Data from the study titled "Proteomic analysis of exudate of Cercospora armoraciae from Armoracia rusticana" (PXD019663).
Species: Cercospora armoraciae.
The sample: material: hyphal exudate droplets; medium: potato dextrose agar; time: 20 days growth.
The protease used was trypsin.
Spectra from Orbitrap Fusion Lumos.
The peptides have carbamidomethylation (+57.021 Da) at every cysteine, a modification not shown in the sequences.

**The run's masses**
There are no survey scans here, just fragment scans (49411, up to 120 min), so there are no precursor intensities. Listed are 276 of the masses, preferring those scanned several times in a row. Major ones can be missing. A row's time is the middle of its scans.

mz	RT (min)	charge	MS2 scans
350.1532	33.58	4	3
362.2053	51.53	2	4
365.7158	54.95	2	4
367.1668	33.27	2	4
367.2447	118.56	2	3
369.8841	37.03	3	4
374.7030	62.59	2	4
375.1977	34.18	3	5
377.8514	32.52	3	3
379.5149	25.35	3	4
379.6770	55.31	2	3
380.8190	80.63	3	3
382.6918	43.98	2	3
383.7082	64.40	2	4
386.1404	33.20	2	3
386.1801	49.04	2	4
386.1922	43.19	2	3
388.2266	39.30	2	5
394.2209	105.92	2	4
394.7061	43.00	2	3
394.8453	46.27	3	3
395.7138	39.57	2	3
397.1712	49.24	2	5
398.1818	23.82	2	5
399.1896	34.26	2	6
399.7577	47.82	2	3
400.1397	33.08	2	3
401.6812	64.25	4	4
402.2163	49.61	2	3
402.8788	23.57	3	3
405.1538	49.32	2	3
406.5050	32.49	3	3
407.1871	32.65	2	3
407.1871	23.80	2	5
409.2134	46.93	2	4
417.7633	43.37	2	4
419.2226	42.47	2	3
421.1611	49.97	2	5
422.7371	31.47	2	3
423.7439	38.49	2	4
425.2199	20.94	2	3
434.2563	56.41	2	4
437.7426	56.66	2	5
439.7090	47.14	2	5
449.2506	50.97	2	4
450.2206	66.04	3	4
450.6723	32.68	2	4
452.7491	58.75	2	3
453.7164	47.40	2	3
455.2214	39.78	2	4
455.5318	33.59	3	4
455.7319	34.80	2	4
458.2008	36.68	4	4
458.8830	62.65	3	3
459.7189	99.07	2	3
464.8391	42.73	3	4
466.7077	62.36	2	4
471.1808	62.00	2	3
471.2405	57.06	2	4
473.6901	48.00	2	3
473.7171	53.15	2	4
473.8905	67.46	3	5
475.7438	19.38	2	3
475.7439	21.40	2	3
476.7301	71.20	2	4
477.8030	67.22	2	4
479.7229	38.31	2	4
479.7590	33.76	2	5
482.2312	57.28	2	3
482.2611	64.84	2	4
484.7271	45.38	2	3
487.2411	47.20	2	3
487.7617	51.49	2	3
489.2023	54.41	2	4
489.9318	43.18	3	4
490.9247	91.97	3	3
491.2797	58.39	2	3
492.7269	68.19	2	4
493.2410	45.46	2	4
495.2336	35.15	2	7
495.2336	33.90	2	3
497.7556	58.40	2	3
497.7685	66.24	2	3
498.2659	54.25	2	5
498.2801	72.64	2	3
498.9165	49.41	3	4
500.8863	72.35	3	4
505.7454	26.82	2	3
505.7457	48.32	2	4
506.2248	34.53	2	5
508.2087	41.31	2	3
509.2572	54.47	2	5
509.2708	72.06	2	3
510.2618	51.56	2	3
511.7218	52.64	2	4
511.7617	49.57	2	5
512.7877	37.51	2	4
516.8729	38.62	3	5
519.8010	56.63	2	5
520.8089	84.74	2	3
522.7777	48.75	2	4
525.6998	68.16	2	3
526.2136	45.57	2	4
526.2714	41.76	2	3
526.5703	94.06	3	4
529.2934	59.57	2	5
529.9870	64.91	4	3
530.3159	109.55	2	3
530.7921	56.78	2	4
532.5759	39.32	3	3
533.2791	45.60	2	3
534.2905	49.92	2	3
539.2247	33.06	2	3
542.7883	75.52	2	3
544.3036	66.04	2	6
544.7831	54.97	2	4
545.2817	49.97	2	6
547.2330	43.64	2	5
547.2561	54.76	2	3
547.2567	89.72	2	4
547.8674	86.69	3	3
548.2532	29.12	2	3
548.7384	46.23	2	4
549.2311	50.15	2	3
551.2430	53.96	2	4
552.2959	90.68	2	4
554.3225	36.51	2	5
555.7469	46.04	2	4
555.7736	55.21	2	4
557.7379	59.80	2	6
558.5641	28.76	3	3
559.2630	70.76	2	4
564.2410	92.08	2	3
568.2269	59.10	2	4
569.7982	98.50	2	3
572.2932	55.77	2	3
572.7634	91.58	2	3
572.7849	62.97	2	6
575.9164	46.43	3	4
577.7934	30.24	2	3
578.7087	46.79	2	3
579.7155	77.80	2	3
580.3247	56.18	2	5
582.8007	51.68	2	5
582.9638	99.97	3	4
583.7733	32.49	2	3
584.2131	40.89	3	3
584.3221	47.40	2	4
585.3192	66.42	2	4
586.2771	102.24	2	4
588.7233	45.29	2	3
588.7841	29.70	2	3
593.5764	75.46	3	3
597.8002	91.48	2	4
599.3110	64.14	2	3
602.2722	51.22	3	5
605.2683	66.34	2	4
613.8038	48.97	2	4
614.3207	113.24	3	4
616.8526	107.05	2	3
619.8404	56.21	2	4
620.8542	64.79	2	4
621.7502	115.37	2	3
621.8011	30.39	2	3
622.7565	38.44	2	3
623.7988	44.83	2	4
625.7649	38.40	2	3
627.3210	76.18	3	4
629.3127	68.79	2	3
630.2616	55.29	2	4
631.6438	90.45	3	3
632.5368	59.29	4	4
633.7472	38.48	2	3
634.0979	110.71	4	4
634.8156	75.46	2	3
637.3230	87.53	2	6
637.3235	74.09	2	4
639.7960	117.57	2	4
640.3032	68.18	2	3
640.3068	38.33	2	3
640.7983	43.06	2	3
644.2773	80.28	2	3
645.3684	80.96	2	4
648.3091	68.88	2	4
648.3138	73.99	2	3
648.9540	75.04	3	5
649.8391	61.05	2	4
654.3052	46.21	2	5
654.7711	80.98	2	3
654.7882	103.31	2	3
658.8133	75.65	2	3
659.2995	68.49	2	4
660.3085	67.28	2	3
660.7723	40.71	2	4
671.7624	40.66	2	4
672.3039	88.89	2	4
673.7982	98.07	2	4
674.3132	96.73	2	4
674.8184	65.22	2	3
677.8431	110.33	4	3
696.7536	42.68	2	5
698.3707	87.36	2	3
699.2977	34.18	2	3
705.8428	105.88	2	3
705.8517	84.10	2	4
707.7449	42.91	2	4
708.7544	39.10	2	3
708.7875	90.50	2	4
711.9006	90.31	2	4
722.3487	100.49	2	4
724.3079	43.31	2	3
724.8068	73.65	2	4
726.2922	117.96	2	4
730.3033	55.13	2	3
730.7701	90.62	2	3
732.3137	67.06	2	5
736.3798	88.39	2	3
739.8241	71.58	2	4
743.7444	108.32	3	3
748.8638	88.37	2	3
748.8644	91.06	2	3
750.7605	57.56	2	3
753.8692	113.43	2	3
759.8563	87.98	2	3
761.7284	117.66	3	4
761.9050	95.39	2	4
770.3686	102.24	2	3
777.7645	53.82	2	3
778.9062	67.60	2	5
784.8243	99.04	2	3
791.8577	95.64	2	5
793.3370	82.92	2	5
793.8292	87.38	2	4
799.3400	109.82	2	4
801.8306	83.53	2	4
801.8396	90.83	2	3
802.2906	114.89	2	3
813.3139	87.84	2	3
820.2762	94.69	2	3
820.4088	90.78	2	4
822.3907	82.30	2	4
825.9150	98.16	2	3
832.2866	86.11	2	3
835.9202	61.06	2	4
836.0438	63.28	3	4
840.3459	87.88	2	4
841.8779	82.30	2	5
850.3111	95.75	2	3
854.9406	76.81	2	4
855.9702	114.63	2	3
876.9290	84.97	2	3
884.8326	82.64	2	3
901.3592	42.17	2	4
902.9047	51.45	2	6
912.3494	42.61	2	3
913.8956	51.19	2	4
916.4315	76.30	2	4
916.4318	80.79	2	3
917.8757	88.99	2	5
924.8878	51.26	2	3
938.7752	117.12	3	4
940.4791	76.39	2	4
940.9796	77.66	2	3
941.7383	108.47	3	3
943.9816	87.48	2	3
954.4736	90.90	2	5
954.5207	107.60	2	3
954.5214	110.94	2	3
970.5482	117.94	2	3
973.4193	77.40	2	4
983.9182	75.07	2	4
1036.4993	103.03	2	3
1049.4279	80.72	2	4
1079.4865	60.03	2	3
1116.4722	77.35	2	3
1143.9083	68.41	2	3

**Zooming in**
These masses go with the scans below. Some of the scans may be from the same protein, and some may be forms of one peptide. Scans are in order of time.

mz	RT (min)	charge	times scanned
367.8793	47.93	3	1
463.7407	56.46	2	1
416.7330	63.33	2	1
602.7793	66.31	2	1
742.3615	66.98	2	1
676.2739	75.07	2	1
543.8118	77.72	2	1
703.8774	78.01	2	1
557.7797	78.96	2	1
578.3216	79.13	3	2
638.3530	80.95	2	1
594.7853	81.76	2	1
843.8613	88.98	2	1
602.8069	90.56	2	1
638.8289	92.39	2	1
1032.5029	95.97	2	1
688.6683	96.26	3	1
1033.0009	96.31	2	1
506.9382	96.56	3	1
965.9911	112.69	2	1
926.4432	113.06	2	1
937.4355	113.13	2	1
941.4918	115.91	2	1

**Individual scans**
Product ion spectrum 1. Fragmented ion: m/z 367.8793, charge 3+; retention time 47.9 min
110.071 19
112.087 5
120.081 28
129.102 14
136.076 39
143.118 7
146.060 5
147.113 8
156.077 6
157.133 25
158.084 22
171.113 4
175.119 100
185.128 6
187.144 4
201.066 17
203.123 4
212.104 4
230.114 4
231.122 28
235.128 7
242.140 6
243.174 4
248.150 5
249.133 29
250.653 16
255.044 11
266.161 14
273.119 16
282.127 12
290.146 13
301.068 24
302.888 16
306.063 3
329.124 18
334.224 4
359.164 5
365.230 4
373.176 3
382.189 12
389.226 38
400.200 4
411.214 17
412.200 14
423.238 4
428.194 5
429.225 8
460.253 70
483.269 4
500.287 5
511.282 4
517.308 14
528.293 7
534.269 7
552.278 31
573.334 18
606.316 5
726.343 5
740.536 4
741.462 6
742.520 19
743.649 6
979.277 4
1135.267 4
Matches:
1. KHYVIAVDR selected as M+1 (99%)
Interpreted peaks: 110.071 = immonium H; 112.087 = immonium R-NH3; 136.076 = immonium Y; 143.118 = int. AV-CO; 157.133 = int. IA-CO; 171.113 = int. AV; 175.119 = y1; 185.128 = int. IA; 248.150 = b2-H2O; 249.133 = b2-NH3; 266.161 = b2; 273.119 = y2-NH3; 290.146 = y2; 400.200 = int. HYV; 411.214 = b3-H2O; 412.200 = b3-NH3; 429.225 = b3; 460.253 = y4; 528.293 = b4; 573.334 = y5

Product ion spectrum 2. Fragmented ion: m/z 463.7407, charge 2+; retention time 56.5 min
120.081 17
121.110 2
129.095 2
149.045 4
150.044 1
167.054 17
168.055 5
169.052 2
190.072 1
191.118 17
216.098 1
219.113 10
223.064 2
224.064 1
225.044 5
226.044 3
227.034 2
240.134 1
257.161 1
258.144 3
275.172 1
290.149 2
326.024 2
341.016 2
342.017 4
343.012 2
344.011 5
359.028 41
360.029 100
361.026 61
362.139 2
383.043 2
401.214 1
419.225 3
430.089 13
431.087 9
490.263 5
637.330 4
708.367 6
Matches:
1. AFAFAGSQK (90%)
Interpreted peaks: 120.081 = immonium F; 191.118 = a2; 219.113 = b2; 257.161 = y2-H2O; 258.144 = y2-NH3; 275.172 = y2; 290.149 = b3; 401.214 = y4-H2O; 419.225 = y4; 490.263 = y5; 637.330 = y6; 708.367 = y7

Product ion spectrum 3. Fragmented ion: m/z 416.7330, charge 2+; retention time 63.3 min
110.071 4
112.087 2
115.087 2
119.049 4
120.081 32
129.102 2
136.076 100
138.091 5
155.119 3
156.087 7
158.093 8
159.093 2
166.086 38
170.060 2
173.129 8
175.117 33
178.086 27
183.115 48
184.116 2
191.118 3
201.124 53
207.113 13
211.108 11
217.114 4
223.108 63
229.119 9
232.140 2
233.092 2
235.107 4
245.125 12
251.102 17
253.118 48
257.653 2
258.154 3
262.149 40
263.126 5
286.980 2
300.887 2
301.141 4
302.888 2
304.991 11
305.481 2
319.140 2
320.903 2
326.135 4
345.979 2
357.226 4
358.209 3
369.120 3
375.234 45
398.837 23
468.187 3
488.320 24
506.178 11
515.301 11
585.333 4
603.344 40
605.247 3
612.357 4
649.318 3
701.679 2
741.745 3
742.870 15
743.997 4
Matches:
1. LDDLISR selected as M+1 (98%)
Interpreted peaks: 112.087 = immonium R-NH3; 158.093 = y1-NH3; 175.117 = y1; 201.124 = a2; 211.108 = b2-H2O; 229.119 = b2; 245.125 = y2-NH3; 262.149 = y2; 326.135 = b3-H2O; 357.226 = y3-H2O; 358.209 = y3-NH3; 375.234 = y3; 488.320 = y4; 585.333 = y5-H2O; 603.344 = y5

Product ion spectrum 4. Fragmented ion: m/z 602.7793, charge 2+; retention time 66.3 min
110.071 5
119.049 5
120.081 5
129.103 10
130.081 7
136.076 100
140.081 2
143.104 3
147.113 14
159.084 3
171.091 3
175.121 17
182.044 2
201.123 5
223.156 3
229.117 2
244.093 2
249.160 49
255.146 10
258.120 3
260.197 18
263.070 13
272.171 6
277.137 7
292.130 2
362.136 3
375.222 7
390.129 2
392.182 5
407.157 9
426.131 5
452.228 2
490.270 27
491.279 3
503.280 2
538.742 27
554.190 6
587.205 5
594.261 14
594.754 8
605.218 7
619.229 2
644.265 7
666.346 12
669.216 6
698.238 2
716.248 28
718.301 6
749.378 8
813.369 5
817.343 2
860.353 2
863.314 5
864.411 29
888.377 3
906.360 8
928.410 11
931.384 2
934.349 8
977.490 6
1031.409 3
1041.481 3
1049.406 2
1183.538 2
Matches:
1. YLDM(ox)YQDIK (99%)
Interpreted peaks: 129.103 = y1-H2O; 136.076 = immonium Y; 147.113 = y1; 201.123 = int. LD-CO; 229.117 = int. LD; 244.093 = int. QD; 249.160 = a2; 260.197 = y2; 263.070 = int. DM(ox); 292.130 = int. YQ; 375.222 = y3; 392.182 = b3; 407.157 = int. YQD; 426.131 = int. DM(ox)Y; 503.280 = y4; 554.190 = int. DM(ox)YQ; 594.261 = p-NH3++; 666.346 = y5; 749.378 = y6-CH4SO; 813.369 = y6; 864.411 = y7-CH4SO; 928.410 = y7; 977.490 = y8-CH4SO; 1041.481 = y8

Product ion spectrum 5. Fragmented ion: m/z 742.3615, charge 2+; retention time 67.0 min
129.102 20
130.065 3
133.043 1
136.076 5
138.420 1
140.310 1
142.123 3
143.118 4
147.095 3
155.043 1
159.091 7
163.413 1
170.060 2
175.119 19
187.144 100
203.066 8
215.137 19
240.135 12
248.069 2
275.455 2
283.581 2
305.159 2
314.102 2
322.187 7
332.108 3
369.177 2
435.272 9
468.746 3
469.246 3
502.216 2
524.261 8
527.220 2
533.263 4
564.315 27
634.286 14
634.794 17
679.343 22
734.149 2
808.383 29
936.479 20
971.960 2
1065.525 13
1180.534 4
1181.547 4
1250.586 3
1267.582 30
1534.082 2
Matches:
1. TISDEKEDELFR selected as M+2 (99%)
Interpreted peaks: 175.119 = y1; 187.144 = a2; 203.066 = int. SD; 215.137 = b2; 305.159 = y2-NH3; 322.187 = y2; 332.108 = int. SDE; 435.272 = y3; 468.746 = y7++; 469.246 = y7++ isotope; 502.216 = int. DEKE; 524.261 = y8-H2O++; 533.263 = y8++; 564.315 = y4; 634.286 = y10++; 634.794 = y10++ isotope; 679.343 = y5; 808.383 = y6; 936.479 = y7; 1065.525 = y8; 1180.534 = y9; 1181.547 = y9 isotope; 1267.582 = y10

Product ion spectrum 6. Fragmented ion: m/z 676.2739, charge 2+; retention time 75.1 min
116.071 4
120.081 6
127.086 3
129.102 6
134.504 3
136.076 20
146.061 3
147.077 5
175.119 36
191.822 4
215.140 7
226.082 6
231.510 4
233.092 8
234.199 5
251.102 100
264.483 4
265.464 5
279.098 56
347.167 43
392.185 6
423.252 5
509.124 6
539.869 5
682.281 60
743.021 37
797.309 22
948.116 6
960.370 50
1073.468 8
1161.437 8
Matches:
1. DYIYDGYDGDR (99%)
Interpreted peaks: 136.076 = immonium Y; 175.119 = y1; 251.102 = a2; 279.098 = b2; 347.167 = y3; 392.185 = b3; 682.281 = y6; 797.309 = y7; 960.370 = y8; 1073.468 = y9

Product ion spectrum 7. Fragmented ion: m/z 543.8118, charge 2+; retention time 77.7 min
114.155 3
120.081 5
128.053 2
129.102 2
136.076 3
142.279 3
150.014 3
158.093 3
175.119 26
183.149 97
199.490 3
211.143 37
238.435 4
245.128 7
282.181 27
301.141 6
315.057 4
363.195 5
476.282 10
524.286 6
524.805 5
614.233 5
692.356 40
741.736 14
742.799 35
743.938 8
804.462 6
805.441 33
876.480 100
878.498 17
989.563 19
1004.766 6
Matches:
1. PIALSEITSR (99%)
Interpreted peaks: 158.093 = y1-NH3; 175.119 = y1; 183.149 = a2; 211.143 = b2; 245.128 = y2-NH3; 282.181 = b3; 363.195 = y3; 476.282 = y4; 692.356 = y6; 805.441 = y7; 876.480 = y8; 989.563 = y9

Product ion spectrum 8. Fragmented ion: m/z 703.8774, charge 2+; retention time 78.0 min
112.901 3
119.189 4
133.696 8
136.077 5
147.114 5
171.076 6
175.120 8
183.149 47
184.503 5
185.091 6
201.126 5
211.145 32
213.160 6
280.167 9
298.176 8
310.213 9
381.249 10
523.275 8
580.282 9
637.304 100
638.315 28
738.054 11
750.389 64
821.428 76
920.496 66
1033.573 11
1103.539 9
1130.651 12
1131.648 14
Matches:
1. STSPIVAIGGYQGR selected as M+1 (99%)
Interpreted peaks: 136.077 = immonium Y; 171.076 = b2-H2O; 175.120 = y1; 183.149 = int. PI-CO; 185.091 = int. SP; 211.145 = int. PI; 213.160 = int. IV; 280.167 = int. SPI-H2O; 298.176 = int. SPI; 310.213 = int. PIV; 381.249 = int. PIVA; 580.282 = y5; 637.304 = y6; 750.389 = y7; 821.428 = y8; 920.496 = y9; 1033.573 = y10; 1130.651 = y11; 1131.648 = y11 isotope

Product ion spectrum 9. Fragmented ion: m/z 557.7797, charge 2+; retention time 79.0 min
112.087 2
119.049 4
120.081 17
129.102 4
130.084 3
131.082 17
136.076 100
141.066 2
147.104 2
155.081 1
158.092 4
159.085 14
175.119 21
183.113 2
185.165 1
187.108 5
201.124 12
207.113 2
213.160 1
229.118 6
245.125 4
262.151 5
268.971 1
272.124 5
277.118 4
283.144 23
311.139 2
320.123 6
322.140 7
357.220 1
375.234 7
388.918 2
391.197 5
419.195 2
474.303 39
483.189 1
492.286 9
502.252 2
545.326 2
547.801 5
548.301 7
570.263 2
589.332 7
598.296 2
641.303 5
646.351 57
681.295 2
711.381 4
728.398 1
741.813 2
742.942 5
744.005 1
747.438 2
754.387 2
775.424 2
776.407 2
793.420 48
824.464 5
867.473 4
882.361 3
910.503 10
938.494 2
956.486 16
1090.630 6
Matches:
1. SAYFGDVISR (99%)
Interpreted peaks: 112.087 = immonium R-NH3; 120.081 = immonium F; 131.082 = a2; 136.076 = immonium Y; 141.066 = b2-H2O; 158.092 = y1-NH3; 175.119 = y1; 183.113 = int. IS-H2O; 185.165 = int. VI-CO; 201.124 = int. IS; 213.160 = int. VI; 245.125 = y2-NH3; 262.151 = y2; 272.124 = int. GDV; 283.144 = int. YF-CO; 311.139 = int. YF; 320.123 = int. FGD; 322.140 = b3; 357.220 = y3-H2O; 375.234 = y3; 419.195 = int. FGDV; 474.303 = y4; 483.189 = int. YFGD; 589.332 = y5; 646.351 = y6; 793.420 = y7; 956.486 = y8

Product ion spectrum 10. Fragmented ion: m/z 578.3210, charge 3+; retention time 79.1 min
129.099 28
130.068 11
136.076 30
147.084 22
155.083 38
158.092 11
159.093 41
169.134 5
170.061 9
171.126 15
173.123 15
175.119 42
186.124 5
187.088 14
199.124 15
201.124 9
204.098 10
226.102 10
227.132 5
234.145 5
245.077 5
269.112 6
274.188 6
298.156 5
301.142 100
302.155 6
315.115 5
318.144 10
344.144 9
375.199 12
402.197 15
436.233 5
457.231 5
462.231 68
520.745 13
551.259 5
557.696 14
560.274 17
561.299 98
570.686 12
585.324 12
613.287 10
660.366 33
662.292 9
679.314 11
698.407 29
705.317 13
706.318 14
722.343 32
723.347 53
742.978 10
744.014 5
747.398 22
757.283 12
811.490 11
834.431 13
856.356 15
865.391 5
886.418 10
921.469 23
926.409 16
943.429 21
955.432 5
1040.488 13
Matches:
1. IKDDILLSSSVVSAER selected as M+1 (99%)
Interpreted peaks: 158.092 = y1-NH3; 175.119 = y1; 344.144 = int. DDI; 375.199 = y3; 457.231 = int. DDIL; 462.231 = y4; 561.299 = y5; 585.324 = b5; 660.366 = y6; 698.407 = b6; 747.398 = y7; 811.490 = b7; 834.431 = y8; 921.469 = y9

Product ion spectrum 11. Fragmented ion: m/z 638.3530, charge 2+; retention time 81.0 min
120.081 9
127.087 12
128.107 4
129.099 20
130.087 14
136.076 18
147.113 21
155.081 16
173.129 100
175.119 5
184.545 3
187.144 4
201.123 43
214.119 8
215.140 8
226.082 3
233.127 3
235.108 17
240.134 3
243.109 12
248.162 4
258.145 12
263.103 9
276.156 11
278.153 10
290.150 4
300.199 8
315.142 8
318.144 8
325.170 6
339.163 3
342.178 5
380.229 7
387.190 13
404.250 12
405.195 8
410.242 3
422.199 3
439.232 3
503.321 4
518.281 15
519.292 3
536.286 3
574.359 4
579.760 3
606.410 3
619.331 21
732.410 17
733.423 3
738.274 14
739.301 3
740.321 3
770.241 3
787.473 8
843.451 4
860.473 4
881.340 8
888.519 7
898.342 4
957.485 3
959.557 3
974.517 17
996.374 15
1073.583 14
Matches:
1. SIVDQLTLEEK selected as M+1 (90%)
Interpreted peaks: 130.087 = y1-NH3; 147.113 = y1; 173.129 = a2; 187.144 = int. LT-CO; 201.123 = b2; 215.140 = int. LT; 258.145 = y2-H2O; 276.156 = y2; 387.190 = y3-H2O; 405.195 = y3; 518.281 = y4; 619.331 = y5; 732.410 = y6; 843.451 = y7-NH3; 860.473 = y7; 957.485 = y8-H2O

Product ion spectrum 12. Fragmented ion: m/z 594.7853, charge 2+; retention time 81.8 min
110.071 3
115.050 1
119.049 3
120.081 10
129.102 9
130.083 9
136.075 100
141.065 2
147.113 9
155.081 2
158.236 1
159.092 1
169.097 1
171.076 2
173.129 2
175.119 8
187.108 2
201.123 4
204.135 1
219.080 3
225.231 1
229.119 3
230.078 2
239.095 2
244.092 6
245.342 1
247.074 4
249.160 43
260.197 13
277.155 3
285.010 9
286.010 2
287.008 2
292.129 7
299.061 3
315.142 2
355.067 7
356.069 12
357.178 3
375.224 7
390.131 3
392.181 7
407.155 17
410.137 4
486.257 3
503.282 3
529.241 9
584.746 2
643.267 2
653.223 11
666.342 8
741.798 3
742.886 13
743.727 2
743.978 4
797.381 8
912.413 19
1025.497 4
Compared with scan 4, this peptide measures about 15.99 Da lighter. The peaks in common include that scan's b3, y1, y2, y3, y4 and y5. Shifted by that mass: that scan's y6 to 797.381, y7 to 912.413, y8 to 1025.497.
Matches:
1. YLDMYQDIK (99%)
Interpreted peaks: 129.102 = y1-H2O; 136.075 = immonium Y; 147.113 = y1; 201.123 = int. LD-CO; 219.080 = int. DM-CO; 229.119 = int. LD; 244.092 = int. QD; 247.074 = int. DM; 249.160 = a2; 260.197 = y2; 277.155 = b2; 292.129 = int. YQ; 357.178 = int. QDI; 375.224 = y3; 392.181 = b3; 407.155 = int. YQD; 410.137 = int. DMY; 486.257 = y4-NH3; 503.282 = y4; 666.342 = y5; 797.381 = y6; 912.413 = y7; 1025.497 = y8

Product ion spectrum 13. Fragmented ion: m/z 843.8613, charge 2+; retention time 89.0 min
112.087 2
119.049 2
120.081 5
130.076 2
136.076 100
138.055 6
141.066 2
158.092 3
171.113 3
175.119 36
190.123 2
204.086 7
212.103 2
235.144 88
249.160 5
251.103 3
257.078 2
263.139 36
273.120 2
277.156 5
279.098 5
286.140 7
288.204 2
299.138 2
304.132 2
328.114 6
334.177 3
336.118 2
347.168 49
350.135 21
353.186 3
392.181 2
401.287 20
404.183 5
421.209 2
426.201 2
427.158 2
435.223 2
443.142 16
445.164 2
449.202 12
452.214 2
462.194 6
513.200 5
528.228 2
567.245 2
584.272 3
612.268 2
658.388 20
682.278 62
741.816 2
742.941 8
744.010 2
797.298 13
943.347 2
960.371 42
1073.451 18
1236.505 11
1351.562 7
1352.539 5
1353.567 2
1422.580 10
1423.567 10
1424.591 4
Matches:
1. YVADYIYDGYDGDR selected as M+2 (99%)
Interpreted peaks: 112.087 = immonium R-NH3; 136.076 = immonium Y; 158.092 = y1-NH3; 171.113 = int. VA; 175.119 = y1; 235.144 = a2; 249.160 = int. YI-CO; 251.103 = int. DY-CO; 263.139 = b2; 273.120 = y2-NH3; 277.156 = int. YI; 279.098 = int. DY; 286.140 = int. VAD; 334.177 = b3; 336.118 = int. YDG; 347.168 = y3; 350.135 = int. ADY; 392.181 = int. DYI; 421.209 = a4; 445.164 = y4-NH3; 449.202 = b4; 462.194 = y4; 528.228 = y9-H2O++; 584.272 = a5; 612.268 = b5; 682.278 = y6; 797.298 = y7; 943.347 = y8-NH3; 960.371 = y8; 1073.451 = y9; 1236.505 = y10; 1422.580 = y12

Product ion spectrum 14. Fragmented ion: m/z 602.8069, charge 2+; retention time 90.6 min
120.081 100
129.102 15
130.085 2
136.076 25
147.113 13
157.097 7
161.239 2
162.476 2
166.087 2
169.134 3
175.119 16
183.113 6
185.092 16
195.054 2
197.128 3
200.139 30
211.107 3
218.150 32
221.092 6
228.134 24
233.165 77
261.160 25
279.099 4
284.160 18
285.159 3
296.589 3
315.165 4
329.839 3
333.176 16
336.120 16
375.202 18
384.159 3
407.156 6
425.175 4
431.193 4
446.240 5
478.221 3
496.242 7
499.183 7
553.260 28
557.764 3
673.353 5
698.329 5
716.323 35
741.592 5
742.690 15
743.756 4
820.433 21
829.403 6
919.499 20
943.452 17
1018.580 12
Matches:
1. FLNIYGYDAK selected as M+1 (99%)
Interpreted peaks: 120.081 = immonium F; 129.102 = y1-H2O; 130.085 = y1-NH3; 136.076 = immonium Y; 147.113 = y1; 200.139 = y2-H2O; 218.150 = y2; 221.092 = int. YG; 228.134 = int. LN; 233.165 = a2; 261.160 = b2; 279.099 = int. YD; 315.165 = y3-H2O; 333.176 = y3; 336.120 = int. GYD; 375.202 = b3; 407.156 = int. GYDA; 496.242 = y4; 499.183 = int. YGYD; 553.260 = y5; 716.323 = y6; 829.403 = y7; 943.452 = y8

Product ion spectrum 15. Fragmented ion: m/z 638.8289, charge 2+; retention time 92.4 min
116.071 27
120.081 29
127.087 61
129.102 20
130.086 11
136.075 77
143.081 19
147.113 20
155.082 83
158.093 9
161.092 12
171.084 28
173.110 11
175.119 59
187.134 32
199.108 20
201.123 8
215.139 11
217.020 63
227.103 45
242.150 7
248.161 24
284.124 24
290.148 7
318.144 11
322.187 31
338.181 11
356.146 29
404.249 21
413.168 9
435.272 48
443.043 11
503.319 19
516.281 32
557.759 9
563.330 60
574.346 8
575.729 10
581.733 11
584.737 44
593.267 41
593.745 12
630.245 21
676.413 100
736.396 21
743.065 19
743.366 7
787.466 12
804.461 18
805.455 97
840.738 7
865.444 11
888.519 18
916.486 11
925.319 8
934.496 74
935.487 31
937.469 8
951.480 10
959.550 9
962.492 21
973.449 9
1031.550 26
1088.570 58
Matches:
1. STGPEELQLFR (99%)
Interpreted peaks: 120.081 = immonium F; 158.093 = y1-NH3; 161.092 = a2; 175.119 = y1; 284.124 = int. GPE; 322.187 = y2; 356.146 = int. PEE; 413.168 = int. GPEE; 435.272 = y3; 516.281 = y8++; 563.330 = y4; 676.413 = y5; 805.455 = y6; 916.486 = y7-H2O; 934.496 = y7; 937.469 = b9-H2O; 1031.550 = y8; 1088.570 = y9

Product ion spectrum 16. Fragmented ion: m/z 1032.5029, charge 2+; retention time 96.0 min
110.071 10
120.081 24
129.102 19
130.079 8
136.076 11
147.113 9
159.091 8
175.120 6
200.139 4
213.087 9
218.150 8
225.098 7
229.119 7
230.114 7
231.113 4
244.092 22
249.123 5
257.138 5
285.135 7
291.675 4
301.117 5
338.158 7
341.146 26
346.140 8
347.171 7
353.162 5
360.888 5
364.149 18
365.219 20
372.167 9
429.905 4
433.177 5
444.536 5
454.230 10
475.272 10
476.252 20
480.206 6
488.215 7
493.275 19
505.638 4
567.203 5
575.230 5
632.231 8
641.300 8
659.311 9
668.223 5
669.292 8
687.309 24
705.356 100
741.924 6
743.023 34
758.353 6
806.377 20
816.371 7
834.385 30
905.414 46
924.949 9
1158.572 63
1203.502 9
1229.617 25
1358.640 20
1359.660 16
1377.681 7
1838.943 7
Matches:
1. FTDVSHFAPLQDPDQFAK selected as M+1 (99%)
Interpreted peaks: 110.071 = immonium H; 120.081 = immonium F; 129.102 = y1-H2O; 147.113 = y1; 200.139 = y2-H2O; 213.087 = int. DP; 218.150 = y2; 225.098 = int. SH; 231.113 = b2-H2O; 244.092 = int. QD; 249.123 = b2; 257.138 = int. HF-CO; 285.135 = int. HF; 341.146 = int. QDP; 346.140 = b3-H2O; 347.171 = int. QFA; 364.149 = b3; 365.219 = y3; 372.167 = int. SHF; 454.230 = int. PLQD; 476.252 = y4-NH3; 488.215 = int. PDQF; 493.275 = y4; 659.311 = a6; 669.292 = b6-H2O; 687.309 = b6; 705.356 = y6; 806.377 = a7; 816.371 = b7-H2O; 834.385 = b7; 905.414 = b8; 1158.572 = y10; 1229.617 = y11; 1358.640 = b12; 1359.660 = y12-NH3

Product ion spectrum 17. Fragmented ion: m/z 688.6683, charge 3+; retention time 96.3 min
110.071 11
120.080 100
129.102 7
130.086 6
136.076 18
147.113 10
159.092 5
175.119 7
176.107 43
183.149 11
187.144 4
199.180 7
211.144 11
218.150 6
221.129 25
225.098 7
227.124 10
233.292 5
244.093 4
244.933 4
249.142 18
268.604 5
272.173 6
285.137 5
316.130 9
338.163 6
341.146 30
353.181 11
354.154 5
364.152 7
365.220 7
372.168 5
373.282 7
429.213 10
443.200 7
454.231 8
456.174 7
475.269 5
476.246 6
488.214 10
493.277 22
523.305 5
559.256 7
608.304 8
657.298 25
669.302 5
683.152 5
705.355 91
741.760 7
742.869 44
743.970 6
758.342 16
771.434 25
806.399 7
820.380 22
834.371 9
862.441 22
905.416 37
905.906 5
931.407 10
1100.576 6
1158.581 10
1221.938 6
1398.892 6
Matches:
1. FTDVSHFAPLQDPDQFAK selected as M+1 (99%)
Interpreted peaks: 110.071 = immonium H; 120.080 = immonium F; 129.102 = y1-H2O; 130.086 = y1-NH3; 147.113 = y1; 183.149 = int. PL-CO; 211.144 = int. PL; 218.150 = y2; 221.129 = a2; 225.098 = int. SH; 244.093 = int. QD; 285.137 = int. HF; 341.146 = int. QDP; 353.181 = y6++; 354.154 = int. SHF-H2O; 364.152 = b3; 365.220 = y3; 372.168 = int. SHF; 443.200 = int. SHFA; 454.231 = int. PLQD; 456.174 = int. QDPD; 475.269 = y4-H2O; 476.246 = y4-NH3; 488.214 = int. PDQF; 493.277 = y4; 608.304 = y5; 669.302 = b6-H2O; 705.355 = y6; 820.380 = y7; 834.371 = b7; 905.416 = b8; 931.407 = y8-NH3; 1158.581 = y10

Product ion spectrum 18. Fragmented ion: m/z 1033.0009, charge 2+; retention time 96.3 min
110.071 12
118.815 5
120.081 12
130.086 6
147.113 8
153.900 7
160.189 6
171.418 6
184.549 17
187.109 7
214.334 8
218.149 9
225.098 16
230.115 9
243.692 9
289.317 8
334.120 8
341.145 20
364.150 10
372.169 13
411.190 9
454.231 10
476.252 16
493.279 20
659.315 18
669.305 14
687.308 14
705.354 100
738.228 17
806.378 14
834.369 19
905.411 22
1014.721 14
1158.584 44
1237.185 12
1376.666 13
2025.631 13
Matches:
1. FTDVSHFAPLQDPDQFAK selected as M+2 (90%)
Interpreted peaks: 110.071 = immonium H; 120.081 = immonium F; 130.086 = y1-NH3; 147.113 = y1; 187.109 = int. VS; 218.149 = y2; 225.098 = int. SH; 341.145 = int. QDP; 364.150 = b3; 454.231 = int. PLQD; 476.252 = y4-NH3; 493.279 = y4; 659.315 = a6; 669.305 = b6-H2O; 687.308 = b6; 705.354 = y6; 806.378 = a7; 834.369 = b7; 905.411 = b8; 1158.584 = y10; 1376.666 = y12

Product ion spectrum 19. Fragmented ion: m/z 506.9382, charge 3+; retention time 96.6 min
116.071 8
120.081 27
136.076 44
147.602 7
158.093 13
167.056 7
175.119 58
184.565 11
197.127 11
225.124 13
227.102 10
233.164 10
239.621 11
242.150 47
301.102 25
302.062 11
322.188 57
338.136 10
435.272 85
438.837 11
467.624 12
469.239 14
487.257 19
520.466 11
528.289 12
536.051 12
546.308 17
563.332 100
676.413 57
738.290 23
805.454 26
Matches:
1. IQSTGPEELQLFR selected as M+1 (99%)
Interpreted peaks: 120.081 = immonium F; 158.093 = y1-NH3; 175.119 = y1; 225.124 = b2-NH3; 227.102 = int. PE; 242.150 = b2; 322.188 = y2; 435.272 = y3; 469.239 = b5-H2O; 487.257 = b5; 546.308 = y4-NH3; 563.332 = y4; 676.413 = y5; 805.454 = y6

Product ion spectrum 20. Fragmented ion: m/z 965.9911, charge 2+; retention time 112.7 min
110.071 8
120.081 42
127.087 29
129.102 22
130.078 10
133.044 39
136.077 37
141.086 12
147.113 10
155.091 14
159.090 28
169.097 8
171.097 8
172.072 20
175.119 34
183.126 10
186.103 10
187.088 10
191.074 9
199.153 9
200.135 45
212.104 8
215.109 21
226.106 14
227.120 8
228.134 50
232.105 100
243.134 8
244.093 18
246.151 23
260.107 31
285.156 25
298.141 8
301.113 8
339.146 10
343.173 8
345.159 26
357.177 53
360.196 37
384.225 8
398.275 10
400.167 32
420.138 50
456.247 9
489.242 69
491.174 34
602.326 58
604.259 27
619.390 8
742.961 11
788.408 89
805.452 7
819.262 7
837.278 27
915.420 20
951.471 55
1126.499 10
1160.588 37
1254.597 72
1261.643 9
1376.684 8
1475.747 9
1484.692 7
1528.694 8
Matches:
1. NIEVVDTPEEADIAFLR (99%)
Interpreted peaks: 120.081 = immonium F; 175.119 = y1; 228.134 = b2; 357.177 = b3; 456.247 = b4; 619.390 = y5; 805.452 = y7; 1160.588 = y10; 1261.643 = y11; 1376.684 = y12; 1475.747 = y13

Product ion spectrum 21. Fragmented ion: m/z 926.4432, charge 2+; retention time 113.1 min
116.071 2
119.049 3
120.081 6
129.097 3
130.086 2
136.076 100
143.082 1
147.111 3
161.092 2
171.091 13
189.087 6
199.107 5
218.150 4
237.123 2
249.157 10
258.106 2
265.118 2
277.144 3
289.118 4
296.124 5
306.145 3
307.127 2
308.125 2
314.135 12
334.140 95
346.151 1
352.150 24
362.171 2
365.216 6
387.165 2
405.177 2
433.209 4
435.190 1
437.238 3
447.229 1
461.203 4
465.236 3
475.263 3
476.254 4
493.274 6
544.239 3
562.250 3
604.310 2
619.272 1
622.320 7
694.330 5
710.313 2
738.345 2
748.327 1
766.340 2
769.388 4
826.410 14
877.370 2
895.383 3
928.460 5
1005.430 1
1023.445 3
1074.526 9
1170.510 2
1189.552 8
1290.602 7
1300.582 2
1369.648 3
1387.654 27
Matches:
1. STYLPTDFTGFEQFAK (99%)
Interpreted peaks: 120.081 = immonium F; 130.086 = y1-NH3; 136.076 = immonium Y; 147.111 = y1; 161.092 = a2; 189.087 = b2; 199.107 = int. PT; 218.150 = y2; 237.123 = int. TY-CO; 265.118 = int. TY; 296.124 = int. PTD-H2O; 306.145 = int. FTG; 314.135 = int. PTD; 334.140 = b3-H2O; 352.150 = b3; 365.216 = y3; 387.165 = int. FEQ-H2O; 405.177 = int. FEQ; 435.190 = int. TGFE; 437.238 = a4; 447.229 = b4-H2O; 461.203 = int. PTDF; 465.236 = b4; 475.263 = y4-H2O; 476.254 = y4-NH3; 493.274 = y4; 562.250 = int. PTDFT; 604.310 = y5-H2O; 619.272 = int. PTDFTG; 622.320 = y5; 694.330 = y12++; 769.388 = y6; 826.410 = y7; 1074.526 = y9; 1189.552 = y10; 1290.602 = y11; 1369.648 = y12-H2O; 1387.654 = y12

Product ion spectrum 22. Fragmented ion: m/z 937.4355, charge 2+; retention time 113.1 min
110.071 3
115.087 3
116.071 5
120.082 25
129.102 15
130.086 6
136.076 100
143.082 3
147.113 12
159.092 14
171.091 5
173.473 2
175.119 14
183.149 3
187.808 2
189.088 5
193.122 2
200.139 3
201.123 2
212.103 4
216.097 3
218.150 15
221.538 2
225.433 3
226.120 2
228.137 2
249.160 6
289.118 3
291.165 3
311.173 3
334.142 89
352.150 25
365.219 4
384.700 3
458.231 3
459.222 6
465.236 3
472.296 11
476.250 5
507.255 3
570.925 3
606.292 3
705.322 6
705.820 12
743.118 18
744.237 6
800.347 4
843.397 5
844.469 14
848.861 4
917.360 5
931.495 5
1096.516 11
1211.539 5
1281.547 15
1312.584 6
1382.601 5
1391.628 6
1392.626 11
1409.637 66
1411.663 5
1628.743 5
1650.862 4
Relative to scan 21, this peptide measures about 21.98 Da heavier. Shared peaks include scan 21's b2, b3, b4, y1, y2 and y3. Moved by the same mass, divided by the ion's charge: scan 21's y9 to 1096.516, y10 to 1211.539, y11 to 1312.584, y12 to 1409.637, y12++ to 705.322.
Matches:
1. STYLPTDFTGFEQFAK, carrying a sodium ion in place of a proton (+21.982 Da) at an undetermined site (90%)
Interpreted peaks: 120.082 = immonium F; 129.102 = y1-H2O; 130.086 = y1-NH3; 136.076 = immonium Y; 147.113 = y1; 189.088 = b2; 200.139 = y2-H2O; 201.123 = y2-NH3; 218.150 = y2; 334.142 = b3-H2O; 352.150 = b3; 365.219 = y3; 465.236 = b4; 476.250 = y4-NH3; 705.322 = y12++; 843.397 = y14++; 1096.516 = y9; 1211.539 = y10; 1312.584 = y11; 1391.628 = y12-H2O; 1409.637 = y12

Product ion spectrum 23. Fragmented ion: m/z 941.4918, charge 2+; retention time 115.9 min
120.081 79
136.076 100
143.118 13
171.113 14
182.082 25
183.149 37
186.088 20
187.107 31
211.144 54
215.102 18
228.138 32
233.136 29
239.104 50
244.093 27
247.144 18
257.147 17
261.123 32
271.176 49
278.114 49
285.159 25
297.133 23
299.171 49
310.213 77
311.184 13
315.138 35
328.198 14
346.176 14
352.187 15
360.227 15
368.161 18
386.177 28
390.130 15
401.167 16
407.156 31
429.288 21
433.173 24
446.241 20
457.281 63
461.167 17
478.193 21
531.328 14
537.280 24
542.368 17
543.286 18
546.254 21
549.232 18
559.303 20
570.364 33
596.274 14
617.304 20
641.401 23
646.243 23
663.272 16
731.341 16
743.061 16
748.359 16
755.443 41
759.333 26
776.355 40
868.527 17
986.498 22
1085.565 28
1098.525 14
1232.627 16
Matches:
1. YNEAAGGIPIVFIAGGLGY (99%)
Interpreted peaks: 120.081 = immonium F; 136.076 = immonium Y; 182.082 = y1; 186.088 = int. AGG; 239.104 = y2; 278.114 = b2; 299.171 = int. AGGI; 310.213 = int. PIV; 352.187 = y3; 360.227 = int. IVF; 390.130 = b3-NH3; 407.156 = b3; 457.281 = int. PIVF; 461.167 = b4-NH3; 478.193 = b4; 549.232 = b5; 570.364 = int. PIVFI; 641.401 = int. PIVFIA; 646.243 = b7-NH3; 663.272 = b7; 748.359 = a8; 759.333 = b8-NH3; 776.355 = b8; 986.498 = b10; 1085.565 = b11; 1232.627 = b12

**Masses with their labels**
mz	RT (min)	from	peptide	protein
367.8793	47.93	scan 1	KHYVIAVDR selected as M+1	AB hydrolase-1 domain-containing protein (A0A9P3FH57)
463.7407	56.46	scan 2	AFAFAGSQK	AB hydrolase-1 domain-containing protein (A0A9P3FH57)
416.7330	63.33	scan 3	LDDLISR selected as M+1	beta-glucosidase (A0A9P3CLW1)
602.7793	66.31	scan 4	YLDM(ox)YQDIK	Beta-cyclopiazonate dehydrogenase (A0A2G5I111)
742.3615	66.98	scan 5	TISDEKEDELFR selected as M+2	PABS domain-containing protein (A0A9P3CCF5)
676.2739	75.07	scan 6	DYIYDGYDGDR	Uncharacterized protein (A0ABZ0NBR9)
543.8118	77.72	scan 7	PIALSEITSR	Proteasome subunit alpha type (A0A9P3FJ58)
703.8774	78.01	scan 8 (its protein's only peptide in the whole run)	STSPIVAIGGYQGR selected as M+1	Urea carboxylase (A0A9P3FGM5) (rests on one peptide)
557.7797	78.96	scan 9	SAYFGDVISR	AB hydrolase-1 domain-containing protein (A0A9P3FH57)
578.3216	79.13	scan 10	IKDDILLSSSVVSAER selected as M+1	Beta-cyclopiazonate dehydrogenase (A0A2G5I111)
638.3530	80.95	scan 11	SIVDQLTLEEK selected as M+1	beta-glucosidase (A0A9P3FH66)
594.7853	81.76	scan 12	YLDMYQDIK	Beta-cyclopiazonate dehydrogenase (A0A2G5I111)
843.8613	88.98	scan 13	YVADYIYDGYDGDR selected as M+2	Uncharacterized protein (A0ABZ0NBR9)
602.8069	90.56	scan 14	FLNIYGYDAK selected as M+1	beta-glucosidase (A0A9P3FH66)
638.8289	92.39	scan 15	STGPEELQLFR	Beta-cyclopiazonate dehydrogenase (A0A2G5I111)
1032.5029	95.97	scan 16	FTDVSHFAPLQDPDQFAK selected as M+1	AB hydrolase-1 domain-containing protein (A0A9P3FH57)
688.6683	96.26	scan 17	FTDVSHFAPLQDPDQFAK selected as M+1	AB hydrolase-1 domain-containing protein (A0A9P3FH57)
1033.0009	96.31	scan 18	FTDVSHFAPLQDPDQFAK selected as M+2	AB hydrolase-1 domain-containing protein (A0A9P3FH57)
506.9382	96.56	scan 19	IQSTGPEELQLFR selected as M+1	Beta-cyclopiazonate dehydrogenase (A0A2G5I111)
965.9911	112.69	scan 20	NIEVVDTPEEADIAFLR	beta-glucosidase (A0A9P3CLW1)
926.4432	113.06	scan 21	STYLPTDFTGFEQFAK	AB hydrolase-1 domain-containing protein (A0A9P3FH57)
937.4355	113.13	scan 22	STYLPTDFTGFEQFAK, carrying a sodium ion in place of a proton (+21.982 Da) at an undetermined site	AB hydrolase-1 domain-containing protein (A0A9P3FH57)
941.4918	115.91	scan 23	YNEAAGGIPIVFIAGGLGY	AB hydrolase-1 domain-containing protein (A0A9P3FH57)

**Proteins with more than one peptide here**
- Scans 1, 2, 9, 16, 17, 18, 21, 22 and 23: 6 peptides of AB hydrolase-1 domain-containing protein (CKM354_000707500, A0A9P3FH57, Cercospora kikuchii). These scans cover residues 49-77, 81-89, 95-110, 152-160 and 255-272 of its 279 residues.
- Scans 3 and 20: 2 peptides of beta-glucosidase (CKM354_000416600, A0A9P3CLW1, Cercospora kikuchii). These scans cover residues 57-63 and 486-502 of its 630 residues.
- Scans 4, 10, 12, 15 and 19: 4 peptides of Beta-cyclopiazonate dehydrogenase (CB0940_06506, A0A2G5I111, Cercospora beticola). These scans cover residues 250-265, 350-358 and 363-375 of its 504 residues.
- Scans 6 and 13: 2 peptides of Uncharacterized protein (RHO25_001588, A0ABZ0NBR9, Cercospora beticola). These scans cover residues 46-59 of its 111 residues.
- Scans 11 and 14: 2 peptides of beta-glucosidase (CKM354_000540000, A0A9P3FH66, Cercospora kikuchii). These scans cover residues 61-71 and 395-404 of its 761 residues.